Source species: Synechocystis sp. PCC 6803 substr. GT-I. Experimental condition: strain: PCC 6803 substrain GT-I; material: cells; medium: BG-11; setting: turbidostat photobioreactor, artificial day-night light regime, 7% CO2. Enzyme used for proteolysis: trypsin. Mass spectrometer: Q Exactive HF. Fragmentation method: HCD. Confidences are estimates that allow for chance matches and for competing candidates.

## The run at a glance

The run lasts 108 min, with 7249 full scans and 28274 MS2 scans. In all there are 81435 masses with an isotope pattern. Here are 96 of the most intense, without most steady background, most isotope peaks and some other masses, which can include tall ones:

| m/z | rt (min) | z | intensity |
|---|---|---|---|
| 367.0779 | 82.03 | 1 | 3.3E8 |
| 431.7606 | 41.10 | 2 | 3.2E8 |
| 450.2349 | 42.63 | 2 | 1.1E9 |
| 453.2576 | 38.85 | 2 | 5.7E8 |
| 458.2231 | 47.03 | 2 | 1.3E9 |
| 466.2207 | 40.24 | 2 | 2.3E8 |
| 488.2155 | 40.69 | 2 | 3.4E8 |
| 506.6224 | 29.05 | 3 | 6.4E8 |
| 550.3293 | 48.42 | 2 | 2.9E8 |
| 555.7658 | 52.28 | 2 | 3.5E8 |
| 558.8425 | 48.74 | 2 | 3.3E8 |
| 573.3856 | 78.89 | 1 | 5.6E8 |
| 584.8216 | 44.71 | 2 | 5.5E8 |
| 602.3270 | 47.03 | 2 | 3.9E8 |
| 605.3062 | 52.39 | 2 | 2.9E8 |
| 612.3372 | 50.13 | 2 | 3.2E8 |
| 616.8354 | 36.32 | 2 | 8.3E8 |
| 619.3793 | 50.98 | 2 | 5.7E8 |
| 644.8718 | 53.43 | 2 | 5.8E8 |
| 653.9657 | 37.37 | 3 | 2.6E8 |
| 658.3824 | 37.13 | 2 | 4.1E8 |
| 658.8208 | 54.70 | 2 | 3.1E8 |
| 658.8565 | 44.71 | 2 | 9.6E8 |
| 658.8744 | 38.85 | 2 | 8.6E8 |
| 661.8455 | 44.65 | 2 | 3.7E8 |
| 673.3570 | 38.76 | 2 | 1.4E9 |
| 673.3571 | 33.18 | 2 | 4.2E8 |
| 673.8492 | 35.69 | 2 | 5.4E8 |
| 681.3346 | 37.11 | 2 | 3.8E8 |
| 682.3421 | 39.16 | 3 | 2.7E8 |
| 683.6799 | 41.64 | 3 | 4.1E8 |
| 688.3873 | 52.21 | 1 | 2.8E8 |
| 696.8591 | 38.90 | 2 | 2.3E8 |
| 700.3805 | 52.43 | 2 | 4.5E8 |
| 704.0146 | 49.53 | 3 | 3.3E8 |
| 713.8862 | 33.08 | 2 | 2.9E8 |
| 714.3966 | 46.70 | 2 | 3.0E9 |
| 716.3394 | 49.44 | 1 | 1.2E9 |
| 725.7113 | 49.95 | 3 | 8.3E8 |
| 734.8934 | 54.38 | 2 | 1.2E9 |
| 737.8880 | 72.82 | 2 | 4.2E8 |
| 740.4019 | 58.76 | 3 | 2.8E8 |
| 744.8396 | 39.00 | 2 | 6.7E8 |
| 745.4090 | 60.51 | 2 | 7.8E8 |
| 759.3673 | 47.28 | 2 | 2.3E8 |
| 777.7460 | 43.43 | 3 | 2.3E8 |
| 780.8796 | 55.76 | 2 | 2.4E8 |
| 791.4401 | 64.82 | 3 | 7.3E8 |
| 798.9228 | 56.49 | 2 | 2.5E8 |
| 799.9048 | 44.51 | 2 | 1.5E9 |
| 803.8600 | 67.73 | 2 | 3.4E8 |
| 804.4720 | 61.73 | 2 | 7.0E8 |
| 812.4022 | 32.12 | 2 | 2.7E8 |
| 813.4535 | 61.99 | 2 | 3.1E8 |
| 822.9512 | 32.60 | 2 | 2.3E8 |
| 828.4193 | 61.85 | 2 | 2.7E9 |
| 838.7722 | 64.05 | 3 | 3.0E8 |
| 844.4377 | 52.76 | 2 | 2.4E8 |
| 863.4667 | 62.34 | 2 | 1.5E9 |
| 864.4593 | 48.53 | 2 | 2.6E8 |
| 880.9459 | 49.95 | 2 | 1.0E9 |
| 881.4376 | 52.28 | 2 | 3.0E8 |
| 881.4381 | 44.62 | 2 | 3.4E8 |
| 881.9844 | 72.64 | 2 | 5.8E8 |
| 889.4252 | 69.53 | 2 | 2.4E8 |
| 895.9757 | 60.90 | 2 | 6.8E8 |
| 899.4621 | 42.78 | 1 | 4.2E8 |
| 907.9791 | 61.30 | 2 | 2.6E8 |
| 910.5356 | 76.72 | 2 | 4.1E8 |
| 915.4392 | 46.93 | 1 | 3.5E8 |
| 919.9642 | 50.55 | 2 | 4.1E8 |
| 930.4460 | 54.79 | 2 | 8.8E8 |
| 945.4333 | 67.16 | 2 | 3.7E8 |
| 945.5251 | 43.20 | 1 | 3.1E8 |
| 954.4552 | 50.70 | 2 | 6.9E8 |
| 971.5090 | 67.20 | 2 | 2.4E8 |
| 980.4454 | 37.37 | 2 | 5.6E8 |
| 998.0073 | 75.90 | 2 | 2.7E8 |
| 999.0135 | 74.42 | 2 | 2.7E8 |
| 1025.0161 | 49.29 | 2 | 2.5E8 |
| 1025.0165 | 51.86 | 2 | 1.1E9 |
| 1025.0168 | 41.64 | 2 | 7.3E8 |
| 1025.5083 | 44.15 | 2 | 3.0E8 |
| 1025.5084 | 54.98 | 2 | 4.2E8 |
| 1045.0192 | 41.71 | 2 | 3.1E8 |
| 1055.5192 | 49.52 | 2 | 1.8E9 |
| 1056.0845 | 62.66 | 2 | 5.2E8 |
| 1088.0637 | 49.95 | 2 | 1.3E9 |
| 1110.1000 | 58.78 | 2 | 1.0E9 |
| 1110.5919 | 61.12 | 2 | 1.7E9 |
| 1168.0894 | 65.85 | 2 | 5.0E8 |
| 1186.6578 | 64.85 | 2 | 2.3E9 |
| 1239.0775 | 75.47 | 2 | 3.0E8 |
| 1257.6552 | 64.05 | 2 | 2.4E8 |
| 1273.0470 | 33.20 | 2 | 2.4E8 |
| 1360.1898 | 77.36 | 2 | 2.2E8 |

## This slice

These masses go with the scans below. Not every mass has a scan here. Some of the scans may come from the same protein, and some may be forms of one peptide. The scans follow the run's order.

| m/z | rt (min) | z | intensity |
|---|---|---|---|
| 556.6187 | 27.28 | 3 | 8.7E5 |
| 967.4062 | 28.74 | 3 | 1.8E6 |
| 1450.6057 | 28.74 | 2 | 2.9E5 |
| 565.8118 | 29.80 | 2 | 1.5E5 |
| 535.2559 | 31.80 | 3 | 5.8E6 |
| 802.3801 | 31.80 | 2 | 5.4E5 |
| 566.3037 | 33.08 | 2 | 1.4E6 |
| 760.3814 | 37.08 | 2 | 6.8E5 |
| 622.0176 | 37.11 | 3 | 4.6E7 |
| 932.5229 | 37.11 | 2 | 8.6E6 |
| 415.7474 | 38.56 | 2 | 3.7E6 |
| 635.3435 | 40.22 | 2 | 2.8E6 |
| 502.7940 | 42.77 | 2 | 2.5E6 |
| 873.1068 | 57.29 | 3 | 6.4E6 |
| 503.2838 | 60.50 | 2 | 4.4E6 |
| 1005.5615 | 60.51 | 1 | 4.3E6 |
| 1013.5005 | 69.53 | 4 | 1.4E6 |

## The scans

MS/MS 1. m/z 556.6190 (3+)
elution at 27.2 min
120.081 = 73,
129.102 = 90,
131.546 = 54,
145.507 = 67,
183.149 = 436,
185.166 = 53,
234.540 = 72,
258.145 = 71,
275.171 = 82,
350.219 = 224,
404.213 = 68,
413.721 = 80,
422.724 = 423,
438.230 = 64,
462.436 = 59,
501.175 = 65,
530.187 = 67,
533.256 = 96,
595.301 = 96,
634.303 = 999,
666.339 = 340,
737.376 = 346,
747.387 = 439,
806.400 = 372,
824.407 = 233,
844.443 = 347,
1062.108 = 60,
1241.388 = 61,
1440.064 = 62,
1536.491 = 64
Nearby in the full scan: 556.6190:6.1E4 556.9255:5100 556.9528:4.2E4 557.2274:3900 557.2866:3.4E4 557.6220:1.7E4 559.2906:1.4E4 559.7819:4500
Putative peptide: IVHMGGAASPITEEQK
How sure: firm, 99%
Fragment annotation:
m/z 275.171: y2
m/z 404.213: y3
m/z 533.256: y4
m/z 634.303: y5
m/z 747.387: y6
m/z 844.443: y7
m/z 422.724: y7(2+)
m/z 350.219: b3
m/z 595.301: b6
m/z 666.339: b7
m/z 737.376: b8
m/z 824.407: b9
m/z 129.102: y1-H2O
m/z 258.145: y2-NH3
m/z 413.721: y7-H2O(2+)
m/z 806.400: b9-H2O
m/z 185.166: a2

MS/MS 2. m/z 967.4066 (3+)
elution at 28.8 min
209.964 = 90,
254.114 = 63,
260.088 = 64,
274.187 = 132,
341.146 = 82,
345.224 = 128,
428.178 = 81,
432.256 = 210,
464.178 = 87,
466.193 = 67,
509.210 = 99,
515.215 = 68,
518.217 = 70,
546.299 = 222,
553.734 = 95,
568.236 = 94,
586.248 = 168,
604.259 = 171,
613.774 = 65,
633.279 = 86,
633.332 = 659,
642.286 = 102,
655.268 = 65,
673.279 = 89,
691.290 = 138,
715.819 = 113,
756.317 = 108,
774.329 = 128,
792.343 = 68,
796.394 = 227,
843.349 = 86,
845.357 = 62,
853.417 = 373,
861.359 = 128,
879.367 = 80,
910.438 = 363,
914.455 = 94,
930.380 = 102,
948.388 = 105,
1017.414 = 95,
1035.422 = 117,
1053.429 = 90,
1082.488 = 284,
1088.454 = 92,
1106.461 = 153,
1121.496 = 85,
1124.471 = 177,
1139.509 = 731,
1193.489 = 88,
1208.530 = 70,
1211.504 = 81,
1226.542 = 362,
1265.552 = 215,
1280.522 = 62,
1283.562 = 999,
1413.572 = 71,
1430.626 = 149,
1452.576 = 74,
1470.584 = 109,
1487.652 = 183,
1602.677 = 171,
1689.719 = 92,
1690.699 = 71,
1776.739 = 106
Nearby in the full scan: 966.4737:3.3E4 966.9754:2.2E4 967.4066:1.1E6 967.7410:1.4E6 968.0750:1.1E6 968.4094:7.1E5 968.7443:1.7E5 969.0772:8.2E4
Putative peptide: SPSSSSASTSSSASSN(deam)GFGSGN(deam)GGGYSNSAVR
How sure: firm, 98%
Fragment annotation:
m/z 274.187: y2
m/z 345.224: y3
m/z 432.256: y4
m/z 546.299: y5
m/z 633.332: y6
m/z 796.394: y7
m/z 853.417: y8
m/z 910.438: y9
m/z 1082.488: y11
m/z 1139.509: y12
m/z 1226.542: y13
m/z 613.774: y13(2+)
m/z 1283.562: y14
m/z 642.286: y14(2+)
m/z 1430.626: y15
m/z 715.819: y15(2+)
m/z 1487.652: y16
m/z 1602.677: y17
m/z 1689.719: y18
m/z 845.357: y18(2+)
m/z 1776.739: y19
m/z 604.259: b7
m/z 691.290: b8
m/z 792.343: b9
m/z 879.367: b10
m/z 1053.429: b12
m/z 1124.471: b13
m/z 1211.504: b14
m/z 1413.572: b16
m/z 1470.584: b17
m/z 1121.496: y12-H2O
m/z 1208.530: y13-H2O
m/z 1265.552: y14-H2O
m/z 633.279: y14-H2O(2+)
m/z 254.114: b3-H2O
m/z 341.146: b4-H2O
m/z 428.178: b5-H2O
m/z 515.215: b6-H2O
m/z 586.248: b7-H2O
m/z 673.279: b8-H2O
m/z 774.329: b9-H2O
m/z 861.359: b10-H2O
m/z 948.388: b11-H2O
m/z 1035.422: b12-H2O
m/z 1106.461: b13-H2O
m/z 1193.489: b14-H2O
m/z 1280.522: b15-H2O
m/z 1452.576: b17-H2O
m/z 260.088: int(SN(deam)G)

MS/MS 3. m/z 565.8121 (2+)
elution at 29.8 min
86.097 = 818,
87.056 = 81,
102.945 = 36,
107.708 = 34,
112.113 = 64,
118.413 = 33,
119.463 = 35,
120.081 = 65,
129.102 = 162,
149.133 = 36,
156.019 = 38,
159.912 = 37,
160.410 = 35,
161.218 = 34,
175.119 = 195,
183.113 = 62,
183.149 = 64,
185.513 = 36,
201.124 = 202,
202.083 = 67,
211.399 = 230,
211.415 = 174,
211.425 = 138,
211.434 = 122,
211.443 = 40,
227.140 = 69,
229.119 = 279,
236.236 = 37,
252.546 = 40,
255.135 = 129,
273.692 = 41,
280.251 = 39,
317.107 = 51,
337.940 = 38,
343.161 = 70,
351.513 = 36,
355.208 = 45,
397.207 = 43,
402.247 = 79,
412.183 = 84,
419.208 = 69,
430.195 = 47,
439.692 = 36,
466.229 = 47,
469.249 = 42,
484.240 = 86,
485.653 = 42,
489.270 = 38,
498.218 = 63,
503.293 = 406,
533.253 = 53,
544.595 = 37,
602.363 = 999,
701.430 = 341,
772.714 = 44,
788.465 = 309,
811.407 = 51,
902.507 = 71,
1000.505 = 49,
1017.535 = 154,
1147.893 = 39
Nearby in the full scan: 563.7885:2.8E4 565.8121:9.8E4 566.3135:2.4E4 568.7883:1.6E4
Putative peptide: LDNSVVTQVR
How sure: firm, 99%
Fragment annotation:
m/z 175.119: y1
m/z 402.247: y3
m/z 503.293: y4
m/z 602.363: y5
m/z 701.430: y6
m/z 788.465: y7
m/z 902.507: y8
m/z 1017.535: y9
m/z 229.119: b2
m/z 343.161: b3
m/z 430.195: b4
m/z 1000.505: y9-NH3
m/z 412.183: b4-H2O
m/z 201.124: a2
m/z 202.083: int(NS)
m/z 317.107: int(DNS)
m/z 86.097: Imm-L/I
m/z 87.056: Imm-N

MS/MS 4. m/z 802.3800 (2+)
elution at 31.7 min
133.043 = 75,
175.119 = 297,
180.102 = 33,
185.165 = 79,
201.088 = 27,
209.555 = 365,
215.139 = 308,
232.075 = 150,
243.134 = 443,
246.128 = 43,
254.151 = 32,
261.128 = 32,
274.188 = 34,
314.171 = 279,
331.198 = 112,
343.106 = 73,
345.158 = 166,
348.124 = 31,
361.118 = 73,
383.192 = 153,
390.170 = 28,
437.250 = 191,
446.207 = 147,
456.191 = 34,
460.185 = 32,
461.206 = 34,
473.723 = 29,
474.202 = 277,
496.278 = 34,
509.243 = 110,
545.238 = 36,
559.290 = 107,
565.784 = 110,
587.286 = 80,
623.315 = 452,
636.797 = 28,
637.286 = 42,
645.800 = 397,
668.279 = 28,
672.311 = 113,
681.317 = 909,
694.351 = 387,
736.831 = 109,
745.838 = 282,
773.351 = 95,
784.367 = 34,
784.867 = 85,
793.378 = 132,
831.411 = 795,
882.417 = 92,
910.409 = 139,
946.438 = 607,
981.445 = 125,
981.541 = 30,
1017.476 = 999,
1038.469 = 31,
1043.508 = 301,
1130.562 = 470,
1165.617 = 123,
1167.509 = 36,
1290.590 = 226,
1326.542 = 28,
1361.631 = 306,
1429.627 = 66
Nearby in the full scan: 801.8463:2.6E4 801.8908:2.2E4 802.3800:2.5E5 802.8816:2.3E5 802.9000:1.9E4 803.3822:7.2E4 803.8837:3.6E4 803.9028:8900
Putative peptide: LEAC(cam)LADHAGEYVR
How sure: firm, 99%
Fragment annotation:
m/z 175.119: y1
m/z 274.188: y2
m/z 437.250: y3
m/z 623.315: y5
m/z 694.351: y6
m/z 831.411: y7
m/z 946.438: y8
m/z 473.723: y8(2+)
m/z 1017.476: y9
m/z 509.243: y9(2+)
m/z 1130.562: y10
m/z 565.784: y10(2+)
m/z 1290.590: y11
m/z 645.800: y11(2+)
m/z 1361.631: y12
m/z 681.317: y12(2+)
m/z 745.838: y13(2+)
m/z 243.134: b2
m/z 314.171: b3
m/z 474.202: b4
m/z 587.286: b5
m/z 773.351: b7
m/z 910.409: b8
m/z 981.445: b9
m/z 1038.469: b10
m/z 1167.509: b11
m/z 636.797: y11-H2O(2+)
m/z 637.286: y11-NH3(2+)
m/z 672.311: y12-H2O(2+)
m/z 736.831: y13-H2O(2+)
m/z 456.191: b4-H2O
m/z 215.139: a2
m/z 446.207: a4
m/z 559.290: a5
m/z 882.417: a8
m/z 793.378: precursor-H2O(2+)
m/z 201.088: int(EA)
m/z 232.075: int(AC(cam))
m/z 343.106: int(EAC(cam)-H2O)
m/z 345.158: int(AC(cam)L)
m/z 361.118: int(EAC(cam))
m/z 460.185: int(C(cam)LAD)
m/z 133.043: Imm-C(cam)

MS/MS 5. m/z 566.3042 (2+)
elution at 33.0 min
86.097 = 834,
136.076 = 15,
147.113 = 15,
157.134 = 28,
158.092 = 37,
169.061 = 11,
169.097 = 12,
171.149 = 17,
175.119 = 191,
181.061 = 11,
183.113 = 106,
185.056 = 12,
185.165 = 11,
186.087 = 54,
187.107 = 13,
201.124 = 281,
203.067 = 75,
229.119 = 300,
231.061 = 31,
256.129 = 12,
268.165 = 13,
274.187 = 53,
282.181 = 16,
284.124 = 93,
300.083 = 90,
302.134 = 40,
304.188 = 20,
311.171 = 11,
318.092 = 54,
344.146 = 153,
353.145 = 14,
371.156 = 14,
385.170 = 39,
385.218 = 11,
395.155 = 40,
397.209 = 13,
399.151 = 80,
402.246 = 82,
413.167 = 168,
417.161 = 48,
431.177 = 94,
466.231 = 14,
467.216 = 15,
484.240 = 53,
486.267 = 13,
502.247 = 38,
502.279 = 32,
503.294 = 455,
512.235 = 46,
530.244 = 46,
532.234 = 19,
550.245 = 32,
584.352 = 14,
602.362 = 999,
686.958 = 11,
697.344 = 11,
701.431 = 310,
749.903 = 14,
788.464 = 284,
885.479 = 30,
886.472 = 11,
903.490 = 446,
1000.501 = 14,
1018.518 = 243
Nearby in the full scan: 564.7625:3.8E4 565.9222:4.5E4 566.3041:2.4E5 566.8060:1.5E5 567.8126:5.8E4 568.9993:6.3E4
Relative to scan 3, this peptide measures about 0.98 Da heavier. The peaks in common include that scan's b2, y1, y3, y4, y5, y6 and y7. Shifted by that mass: that scan's b3 to 344.146, b4 to 431.177, y8 to 903.490, y9 to 1018.518.
Putative peptide: LDN(deam)SVVTQVR
How sure: firm, 99%
Fragment annotation:
m/z 175.119: y1
m/z 274.187: y2
m/z 402.246: y3
m/z 503.294: y4
m/z 602.362: y5
m/z 701.431: y6
m/z 788.464: y7
m/z 903.490: y8
m/z 1018.518: y9
m/z 229.119: b2
m/z 344.146: b3
m/z 431.177: b4
m/z 530.244: b5
m/z 158.092: y1-NH3
m/z 385.218: y3-NH3
m/z 486.267: y4-NH3
m/z 584.352: y5-H2O
m/z 885.479: y8-H2O
m/z 886.472: y8-NH3
m/z 1000.501: y9-H2O
m/z 413.167: b4-H2O
m/z 512.235: b5-H2O
m/z 201.124: a2
m/z 502.247: a5
m/z 169.097: int(SV-H2O)
m/z 185.056: int(N(deam)S-H2O)
m/z 187.107: int(SV)
m/z 203.067: int(N(deam)S)
m/z 231.061: int(DN(deam))
m/z 284.124: int(N(deam)SV-H2O)
m/z 300.083: int(DN(deam)S-H2O)
m/z 302.134: int(N(deam)SV)
m/z 318.092: int(DN(deam)S)
m/z 417.161: int(DN(deam)SV)
m/z 86.097: Imm-L/I

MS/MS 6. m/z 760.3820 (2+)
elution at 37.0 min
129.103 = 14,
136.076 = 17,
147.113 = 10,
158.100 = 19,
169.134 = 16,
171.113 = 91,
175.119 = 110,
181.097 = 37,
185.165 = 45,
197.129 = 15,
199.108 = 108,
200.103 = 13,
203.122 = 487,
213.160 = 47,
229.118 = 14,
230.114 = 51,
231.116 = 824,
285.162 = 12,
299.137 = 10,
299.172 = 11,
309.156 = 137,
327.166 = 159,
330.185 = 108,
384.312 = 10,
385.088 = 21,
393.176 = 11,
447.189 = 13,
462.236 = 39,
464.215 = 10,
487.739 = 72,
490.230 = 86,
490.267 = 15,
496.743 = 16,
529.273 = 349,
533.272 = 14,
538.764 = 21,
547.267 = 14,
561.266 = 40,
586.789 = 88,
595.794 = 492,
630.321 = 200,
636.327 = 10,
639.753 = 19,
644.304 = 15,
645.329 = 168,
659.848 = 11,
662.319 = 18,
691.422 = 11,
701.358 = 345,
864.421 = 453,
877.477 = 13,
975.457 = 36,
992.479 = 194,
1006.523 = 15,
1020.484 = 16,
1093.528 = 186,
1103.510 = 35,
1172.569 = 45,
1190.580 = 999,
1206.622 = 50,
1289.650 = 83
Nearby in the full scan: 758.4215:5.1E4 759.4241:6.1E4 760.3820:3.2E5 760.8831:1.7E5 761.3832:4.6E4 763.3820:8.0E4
Putative peptide: MVVPTQYATPAADR
How sure: firm, 99%
Fragment annotation:
m/z 175.119: y1
m/z 529.273: y5
m/z 630.321: y6
m/z 701.358: y7
m/z 864.421: y8
m/z 992.479: y9
m/z 496.743: y9(2+)
m/z 1093.528: y10
m/z 547.267: y10(2+)
m/z 1190.580: y11
m/z 595.794: y11(2+)
m/z 1289.650: y12
m/z 645.329: y12(2+)
m/z 231.116: b2
m/z 330.185: b3
m/z 975.457: y9-NH3
m/z 487.739: y9-H2O(2+)
m/z 1172.569: y11-H2O
m/z 586.789: y11-H2O(2+)
m/z 636.327: y12-H2O(2+)
m/z 203.122: a2
m/z 169.134: int(VP-CO)
m/z 171.113: int(PT-CO)
m/z 181.097: int(PT-H2O)
m/z 197.129: int(VP)
m/z 199.108: int(PT)
m/z 230.114: int(TQ)
m/z 309.156: int(PTQ-H2O)
m/z 327.166: int(PTQ)
m/z 393.176: int(TQY)
m/z 464.215: int(TQYA)
m/z 490.230: int(PTQY)
m/z 561.266: int(PTQYA)
m/z 662.319: int(PTQYAT)
m/z 136.076: Imm-Y

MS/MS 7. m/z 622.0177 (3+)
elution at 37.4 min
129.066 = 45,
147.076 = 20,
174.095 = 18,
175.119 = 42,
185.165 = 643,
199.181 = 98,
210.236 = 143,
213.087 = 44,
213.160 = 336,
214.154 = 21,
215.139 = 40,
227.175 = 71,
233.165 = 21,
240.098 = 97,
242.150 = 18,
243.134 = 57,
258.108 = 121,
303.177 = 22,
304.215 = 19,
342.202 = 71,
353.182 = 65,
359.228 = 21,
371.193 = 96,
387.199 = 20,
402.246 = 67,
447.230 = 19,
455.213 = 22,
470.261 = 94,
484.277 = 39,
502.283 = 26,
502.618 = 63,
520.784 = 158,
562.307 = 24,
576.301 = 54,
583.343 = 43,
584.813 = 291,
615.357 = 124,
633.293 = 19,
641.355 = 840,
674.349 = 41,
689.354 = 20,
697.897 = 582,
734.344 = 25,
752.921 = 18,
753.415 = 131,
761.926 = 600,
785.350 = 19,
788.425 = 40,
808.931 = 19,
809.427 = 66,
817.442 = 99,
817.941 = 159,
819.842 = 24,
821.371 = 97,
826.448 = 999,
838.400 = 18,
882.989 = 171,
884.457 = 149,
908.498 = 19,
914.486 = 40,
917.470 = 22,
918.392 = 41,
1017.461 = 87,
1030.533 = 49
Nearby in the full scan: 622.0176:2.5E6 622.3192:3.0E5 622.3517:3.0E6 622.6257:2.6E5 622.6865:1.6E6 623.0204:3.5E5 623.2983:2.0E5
Putative peptide: VLEQIIQRPGDNVVAGR
How sure: firm, 99%
Fragment annotation:
m/z 175.119: y1
m/z 303.177: y3
m/z 402.246: y4
m/z 615.357: y6
m/z 884.457: y9
m/z 520.784: y10(2+)
m/z 584.813: y11(2+)
m/z 641.355: y12(2+)
m/z 697.897: y13(2+)
m/z 761.926: y14(2+)
m/z 826.448: y15(2+)
m/z 882.989: y16(2+)
m/z 213.160: b2
m/z 342.202: b3
m/z 470.261: b4
m/z 583.343: b5
m/z 576.301: y11-NH3(2+)
m/z 752.921: y14-H2O(2+)
m/z 753.415: y14-NH3(2+)
m/z 817.442: y15-H2O(2+)
m/z 817.941: y15-NH3(2+)
m/z 185.165: a2
m/z 129.066: int(AG)
m/z 199.181: int(II-CO)
m/z 214.154: int(QI-CO)
m/z 215.139: int(LE-CO)
m/z 227.175: int(II)
m/z 240.098: int(EQ-H2O)
m/z 242.150: int(QI)
m/z 243.134: int(LE)
m/z 258.108: int(EQ)
m/z 353.182: int(LEQ-H2O)
m/z 371.193: int(LEQ)
m/z 484.277: int(LEQI)

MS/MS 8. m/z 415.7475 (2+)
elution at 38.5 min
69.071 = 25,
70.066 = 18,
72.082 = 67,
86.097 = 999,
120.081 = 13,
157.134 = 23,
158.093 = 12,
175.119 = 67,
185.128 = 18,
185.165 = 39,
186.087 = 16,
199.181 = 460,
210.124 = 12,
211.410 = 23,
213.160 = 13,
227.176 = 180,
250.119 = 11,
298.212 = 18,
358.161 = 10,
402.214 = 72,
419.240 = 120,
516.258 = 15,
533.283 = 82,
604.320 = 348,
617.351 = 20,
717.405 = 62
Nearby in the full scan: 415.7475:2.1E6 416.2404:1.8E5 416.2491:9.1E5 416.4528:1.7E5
Putative peptide: ILANPFR
How sure: firm, 99%
Fragment annotation:
m/z 175.119: y1
m/z 419.240: y3
m/z 533.283: y4
m/z 604.320: y5
m/z 717.405: y6
m/z 227.176: b2
m/z 298.212: b3
m/z 158.093: y1-NH3
m/z 402.214: y3-NH3
m/z 516.258: y4-NH3
m/z 199.181: a2
m/z 157.134: int(LA-CO)
m/z 185.128: int(LA)
m/z 186.087: int(AN)
m/z 70.066: Imm-P
m/z 86.097: Imm-L/I
m/z 120.081: Imm-F

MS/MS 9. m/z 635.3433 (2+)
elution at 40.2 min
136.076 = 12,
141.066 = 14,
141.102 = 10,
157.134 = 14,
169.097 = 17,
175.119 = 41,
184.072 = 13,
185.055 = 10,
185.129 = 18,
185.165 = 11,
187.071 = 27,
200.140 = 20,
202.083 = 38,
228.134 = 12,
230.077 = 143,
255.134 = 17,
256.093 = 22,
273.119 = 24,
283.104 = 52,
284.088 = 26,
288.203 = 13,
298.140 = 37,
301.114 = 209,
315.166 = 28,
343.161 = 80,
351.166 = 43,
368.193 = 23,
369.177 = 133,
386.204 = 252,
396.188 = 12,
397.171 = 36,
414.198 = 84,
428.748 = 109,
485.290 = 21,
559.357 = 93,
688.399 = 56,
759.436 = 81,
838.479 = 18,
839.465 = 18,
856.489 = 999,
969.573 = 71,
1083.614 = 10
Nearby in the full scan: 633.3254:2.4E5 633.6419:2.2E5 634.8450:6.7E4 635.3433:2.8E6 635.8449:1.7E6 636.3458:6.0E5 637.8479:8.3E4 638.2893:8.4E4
Putative peptide: AN(deam)NLPAEGTLIR
How sure: firm, 98%
Fragment annotation:
m/z 175.119: y1
m/z 288.203: y2
m/z 559.357: y5
m/z 688.399: y6
m/z 759.436: y7
m/z 856.489: y8
m/z 428.748: y8(2+)
m/z 969.573: y9
m/z 485.290: y9(2+)
m/z 1083.614: y10
m/z 187.071: b2
m/z 301.114: b3
m/z 414.198: b4
m/z 838.479: y8-H2O
m/z 839.465: y8-NH3
m/z 283.104: b3-H2O
m/z 284.088: b3-NH3
m/z 396.188: b4-H2O
m/z 397.171: b4-NH3
m/z 273.119: a3
m/z 386.204: a4
m/z 141.102: int(PA-CO)
m/z 169.097: int(PA)
m/z 200.140: int(NL-CO)
m/z 202.083: int(N(deam)N-CO)
m/z 228.134: int(NL)
m/z 230.077: int(N(deam)N)
m/z 298.140: int(PAE)
m/z 343.161: int(N(deam)NL)

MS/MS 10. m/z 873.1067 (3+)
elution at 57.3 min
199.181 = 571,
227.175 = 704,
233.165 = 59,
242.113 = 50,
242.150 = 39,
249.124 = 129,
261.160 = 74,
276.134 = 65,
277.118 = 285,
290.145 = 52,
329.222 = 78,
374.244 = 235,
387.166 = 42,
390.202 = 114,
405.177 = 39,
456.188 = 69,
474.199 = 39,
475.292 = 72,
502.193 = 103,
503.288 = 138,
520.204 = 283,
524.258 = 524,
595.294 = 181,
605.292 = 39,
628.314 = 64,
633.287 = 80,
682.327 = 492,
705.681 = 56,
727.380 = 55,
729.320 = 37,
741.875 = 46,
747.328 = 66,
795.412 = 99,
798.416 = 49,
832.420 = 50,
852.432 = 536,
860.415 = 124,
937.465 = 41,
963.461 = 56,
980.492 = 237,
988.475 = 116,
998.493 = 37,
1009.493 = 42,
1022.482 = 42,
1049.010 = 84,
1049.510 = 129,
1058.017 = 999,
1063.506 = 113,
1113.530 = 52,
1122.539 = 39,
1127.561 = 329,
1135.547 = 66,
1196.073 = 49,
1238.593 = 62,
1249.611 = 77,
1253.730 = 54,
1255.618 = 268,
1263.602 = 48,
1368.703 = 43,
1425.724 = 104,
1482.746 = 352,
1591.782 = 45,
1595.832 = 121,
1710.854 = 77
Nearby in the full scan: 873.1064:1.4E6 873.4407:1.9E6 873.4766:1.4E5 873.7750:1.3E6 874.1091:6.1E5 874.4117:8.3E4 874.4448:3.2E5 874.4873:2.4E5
Putative peptide: ILFEPGSYDIGGIQFQGISAPHDR
How sure: firm, 99%
Fragment annotation:
m/z 290.145: y2
m/z 524.258: y4
m/z 595.294: y5
m/z 682.327: y6
m/z 795.412: y7
m/z 852.432: y8
m/z 980.492: y9
m/z 1127.561: y10
m/z 1255.618: y11
m/z 628.314: y11(2+)
m/z 1368.703: y12
m/z 1425.724: y13
m/z 1482.746: y14
m/z 741.875: y14(2+)
m/z 1595.832: y15
m/z 798.416: y15(2+)
m/z 1710.854: y16
m/z 937.465: y17(2+)
m/z 1009.493: y19(2+)
m/z 1058.017: y20(2+)
m/z 1122.539: y21(2+)
m/z 1196.073: y22(2+)
m/z 227.175: b2
m/z 374.244: b3
m/z 503.288: b4
m/z 1022.482: b9
m/z 1249.611: b12
m/z 963.461: y9-NH3
m/z 1238.593: y11-NH3
m/z 1049.010: y20-H2O(2+)
m/z 1049.510: y20-NH3(2+)
m/z 1113.530: y21-H2O(2+)
m/z 199.181: a2
m/z 475.292: a4
m/z 233.165: int(LF-CO)
m/z 242.113: int(PGS)
m/z 242.150: int(IQ)
m/z 249.124: int(FE-CO)
m/z 261.160: int(LF)
m/z 276.134: int(QF)
m/z 277.118: int(FE)
m/z 390.202: int(LFE)
m/z 405.177: int(PGSY)
m/z 520.204: int(PGSYD)
m/z 633.287: int(PGSYDI)

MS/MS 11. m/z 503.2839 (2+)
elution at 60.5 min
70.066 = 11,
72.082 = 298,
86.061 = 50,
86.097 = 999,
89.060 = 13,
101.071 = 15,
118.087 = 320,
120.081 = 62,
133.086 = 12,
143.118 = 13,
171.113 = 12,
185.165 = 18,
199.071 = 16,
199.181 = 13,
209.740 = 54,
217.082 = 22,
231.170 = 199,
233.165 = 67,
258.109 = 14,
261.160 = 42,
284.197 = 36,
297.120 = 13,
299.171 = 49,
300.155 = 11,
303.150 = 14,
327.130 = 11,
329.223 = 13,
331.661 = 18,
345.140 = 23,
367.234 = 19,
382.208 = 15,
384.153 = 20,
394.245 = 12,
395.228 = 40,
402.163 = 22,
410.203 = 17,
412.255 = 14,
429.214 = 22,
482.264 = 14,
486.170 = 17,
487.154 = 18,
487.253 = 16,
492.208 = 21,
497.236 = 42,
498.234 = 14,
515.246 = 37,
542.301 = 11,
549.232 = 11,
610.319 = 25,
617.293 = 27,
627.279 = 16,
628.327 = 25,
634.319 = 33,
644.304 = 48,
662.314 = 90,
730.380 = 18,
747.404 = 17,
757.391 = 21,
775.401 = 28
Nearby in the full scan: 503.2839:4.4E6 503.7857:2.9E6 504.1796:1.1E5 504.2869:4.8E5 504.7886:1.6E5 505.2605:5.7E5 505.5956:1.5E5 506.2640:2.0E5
Putative peptide: IFSEQGLLV
How sure: good, 95%
Fragment annotation:
m/z 118.087: y1
m/z 231.170: y2
m/z 261.160: b2
m/z 662.314: b6
m/z 775.401: b7
m/z 644.304: b6-H2O
m/z 757.391: b7-H2O
m/z 233.165: a2
m/z 634.319: a6
m/z 747.404: a7
m/z 143.118: int(GL-CO)
m/z 171.113: int(GL)
m/z 199.071: int(SE-H2O)
m/z 217.082: int(SE)
m/z 258.109: int(EQ)
m/z 284.197: int(GLL)
m/z 299.171: int(QGL)
m/z 327.130: int(SEQ-H2O)
m/z 345.140: int(SEQ)
m/z 402.163: int(SEQG)
m/z 412.255: int(QGLL)
m/z 492.208: int(FSEQ)
m/z 72.082: Imm-V
m/z 86.097: Imm-L/I
m/z 101.071: Imm-Q
m/z 120.081: Imm-F

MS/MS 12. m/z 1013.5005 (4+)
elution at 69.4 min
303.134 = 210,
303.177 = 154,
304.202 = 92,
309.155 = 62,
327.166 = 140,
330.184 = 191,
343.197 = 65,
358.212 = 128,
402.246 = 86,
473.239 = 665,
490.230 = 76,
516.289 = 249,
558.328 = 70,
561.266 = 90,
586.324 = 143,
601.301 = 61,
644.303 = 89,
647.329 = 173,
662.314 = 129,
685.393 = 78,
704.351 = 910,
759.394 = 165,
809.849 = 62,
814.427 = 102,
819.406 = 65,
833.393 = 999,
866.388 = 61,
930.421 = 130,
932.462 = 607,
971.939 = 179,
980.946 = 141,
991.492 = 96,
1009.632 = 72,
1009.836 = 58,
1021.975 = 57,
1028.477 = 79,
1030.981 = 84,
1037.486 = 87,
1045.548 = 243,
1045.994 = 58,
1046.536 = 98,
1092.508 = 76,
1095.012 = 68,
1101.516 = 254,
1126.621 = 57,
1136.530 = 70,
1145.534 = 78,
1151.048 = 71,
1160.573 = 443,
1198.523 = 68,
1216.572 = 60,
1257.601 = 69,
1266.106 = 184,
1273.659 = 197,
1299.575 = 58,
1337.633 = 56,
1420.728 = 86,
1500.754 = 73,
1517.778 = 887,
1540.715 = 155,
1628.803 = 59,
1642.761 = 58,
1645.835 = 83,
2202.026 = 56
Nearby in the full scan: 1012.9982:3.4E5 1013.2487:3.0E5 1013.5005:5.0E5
Putative peptide: MVVPTQYATPAADRGNC(cam)DLQTLQPFLDLVEGMNVQR picked at isotope +3
How sure: firm, 99%
Fragment annotation:
m/z 303.177: y2
m/z 402.246: y3
m/z 516.289: y4
m/z 647.329: y5
m/z 704.351: y6
m/z 833.393: y7
m/z 932.462: y8
m/z 1045.548: y9
m/z 1160.573: y10
m/z 1273.659: y11
m/z 1420.728: y12
m/z 1517.778: y13
m/z 759.394: y13(2+)
m/z 1645.835: y14
m/z 330.184: b3
m/z 819.406: b7
m/z 991.492: b9
m/z 1030.981: b19(2+)
m/z 1095.012: b20(2+)
m/z 1145.534: b21(2+)
m/z 1266.106: b23(2+)
m/z 1500.754: y13-NH3
m/z 1628.803: y14-NH3
m/z 1021.975: b19-H2O(2+)
m/z 1136.530: b21-H2O(2+)
m/z 1257.601: b23-NH3(2+)
m/z 309.155: int(PTQ-H2O)
m/z 327.166: int(PTQ)
m/z 343.197: int(LQT)
m/z 358.212: int(PFL)
m/z 473.239: int(PFLD)
m/z 490.230: int(PTQY)
m/z 561.266: int(PTQYA)
m/z 586.324: int(PFLDL)
m/z 662.314: int(PTQYAT)
m/z 685.393: int(PFLDLV)

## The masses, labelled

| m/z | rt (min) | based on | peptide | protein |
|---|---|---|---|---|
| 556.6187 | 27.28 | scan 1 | IVHMGGAASPITEEQK | Slr2005 protein (P73222) |
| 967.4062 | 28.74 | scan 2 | SPSSSSASTSSSASSN(deam)GFGSGN(deam)GGGYSNSAVR | ccmM |
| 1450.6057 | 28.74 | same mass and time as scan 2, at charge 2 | SPSSSSASTSSSASSN(deam)GFGSGN(deam)GGGYSNSAVR | ccmM |
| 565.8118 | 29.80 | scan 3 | LDNSVVTQVR | ccmM |
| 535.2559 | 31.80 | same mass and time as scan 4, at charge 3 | LEAC(cam)LADHAGEYVR | ccmM |
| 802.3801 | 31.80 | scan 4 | LEAC(cam)LADHAGEYVR | ccmM |
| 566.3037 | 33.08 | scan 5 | LDN(deam)SVVTQVR | ccmM |
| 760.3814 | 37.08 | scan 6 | MVVPTQYATPAADR | Slr2005 protein (P73222) |
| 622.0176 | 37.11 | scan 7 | VLEQIIQRPGDNVVAGR | ccmM |
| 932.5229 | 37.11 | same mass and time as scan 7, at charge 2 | VLEQIIQRPGDNVVAGR | ccmM |
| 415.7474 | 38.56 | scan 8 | ILANPFR | Slr2005 protein (P73222) |
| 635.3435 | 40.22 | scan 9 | AN(deam)NLPAEGTLIR | Slr2005 protein (P73222) |
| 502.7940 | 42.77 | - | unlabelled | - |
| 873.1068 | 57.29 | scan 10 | ILFEPGSYDIGGIQFQGISAPHDR | Slr2005 protein (P73222) |
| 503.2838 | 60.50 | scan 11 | IFSEQGLLV | Slr2005 protein (P73222) |
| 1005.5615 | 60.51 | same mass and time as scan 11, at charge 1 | IFSEQGLLV | Slr2005 protein (P73222) |
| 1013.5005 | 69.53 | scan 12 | MVVPTQYATPAADRGNC(cam)DLQTLQPFLDLVEGMNVQR picked at isotope +3 | Slr2005 protein (P73222) |

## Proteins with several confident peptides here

- Scans 1, 6, 8, 9, 10, 11 and 12: 7 peptides of Slr2005 protein (slr2005, P73222). These scans cover residues 56-62, 101-124, 145-160, 196-231 and 241-261 of its 261 residues.
- Scans 2, 3, 4, 5 and 7: 4 peptides of Carboxysome assembly protein CcmM (ccmM, P72758). These scans cover residues 529-542 and 554-612 of its 687 residues.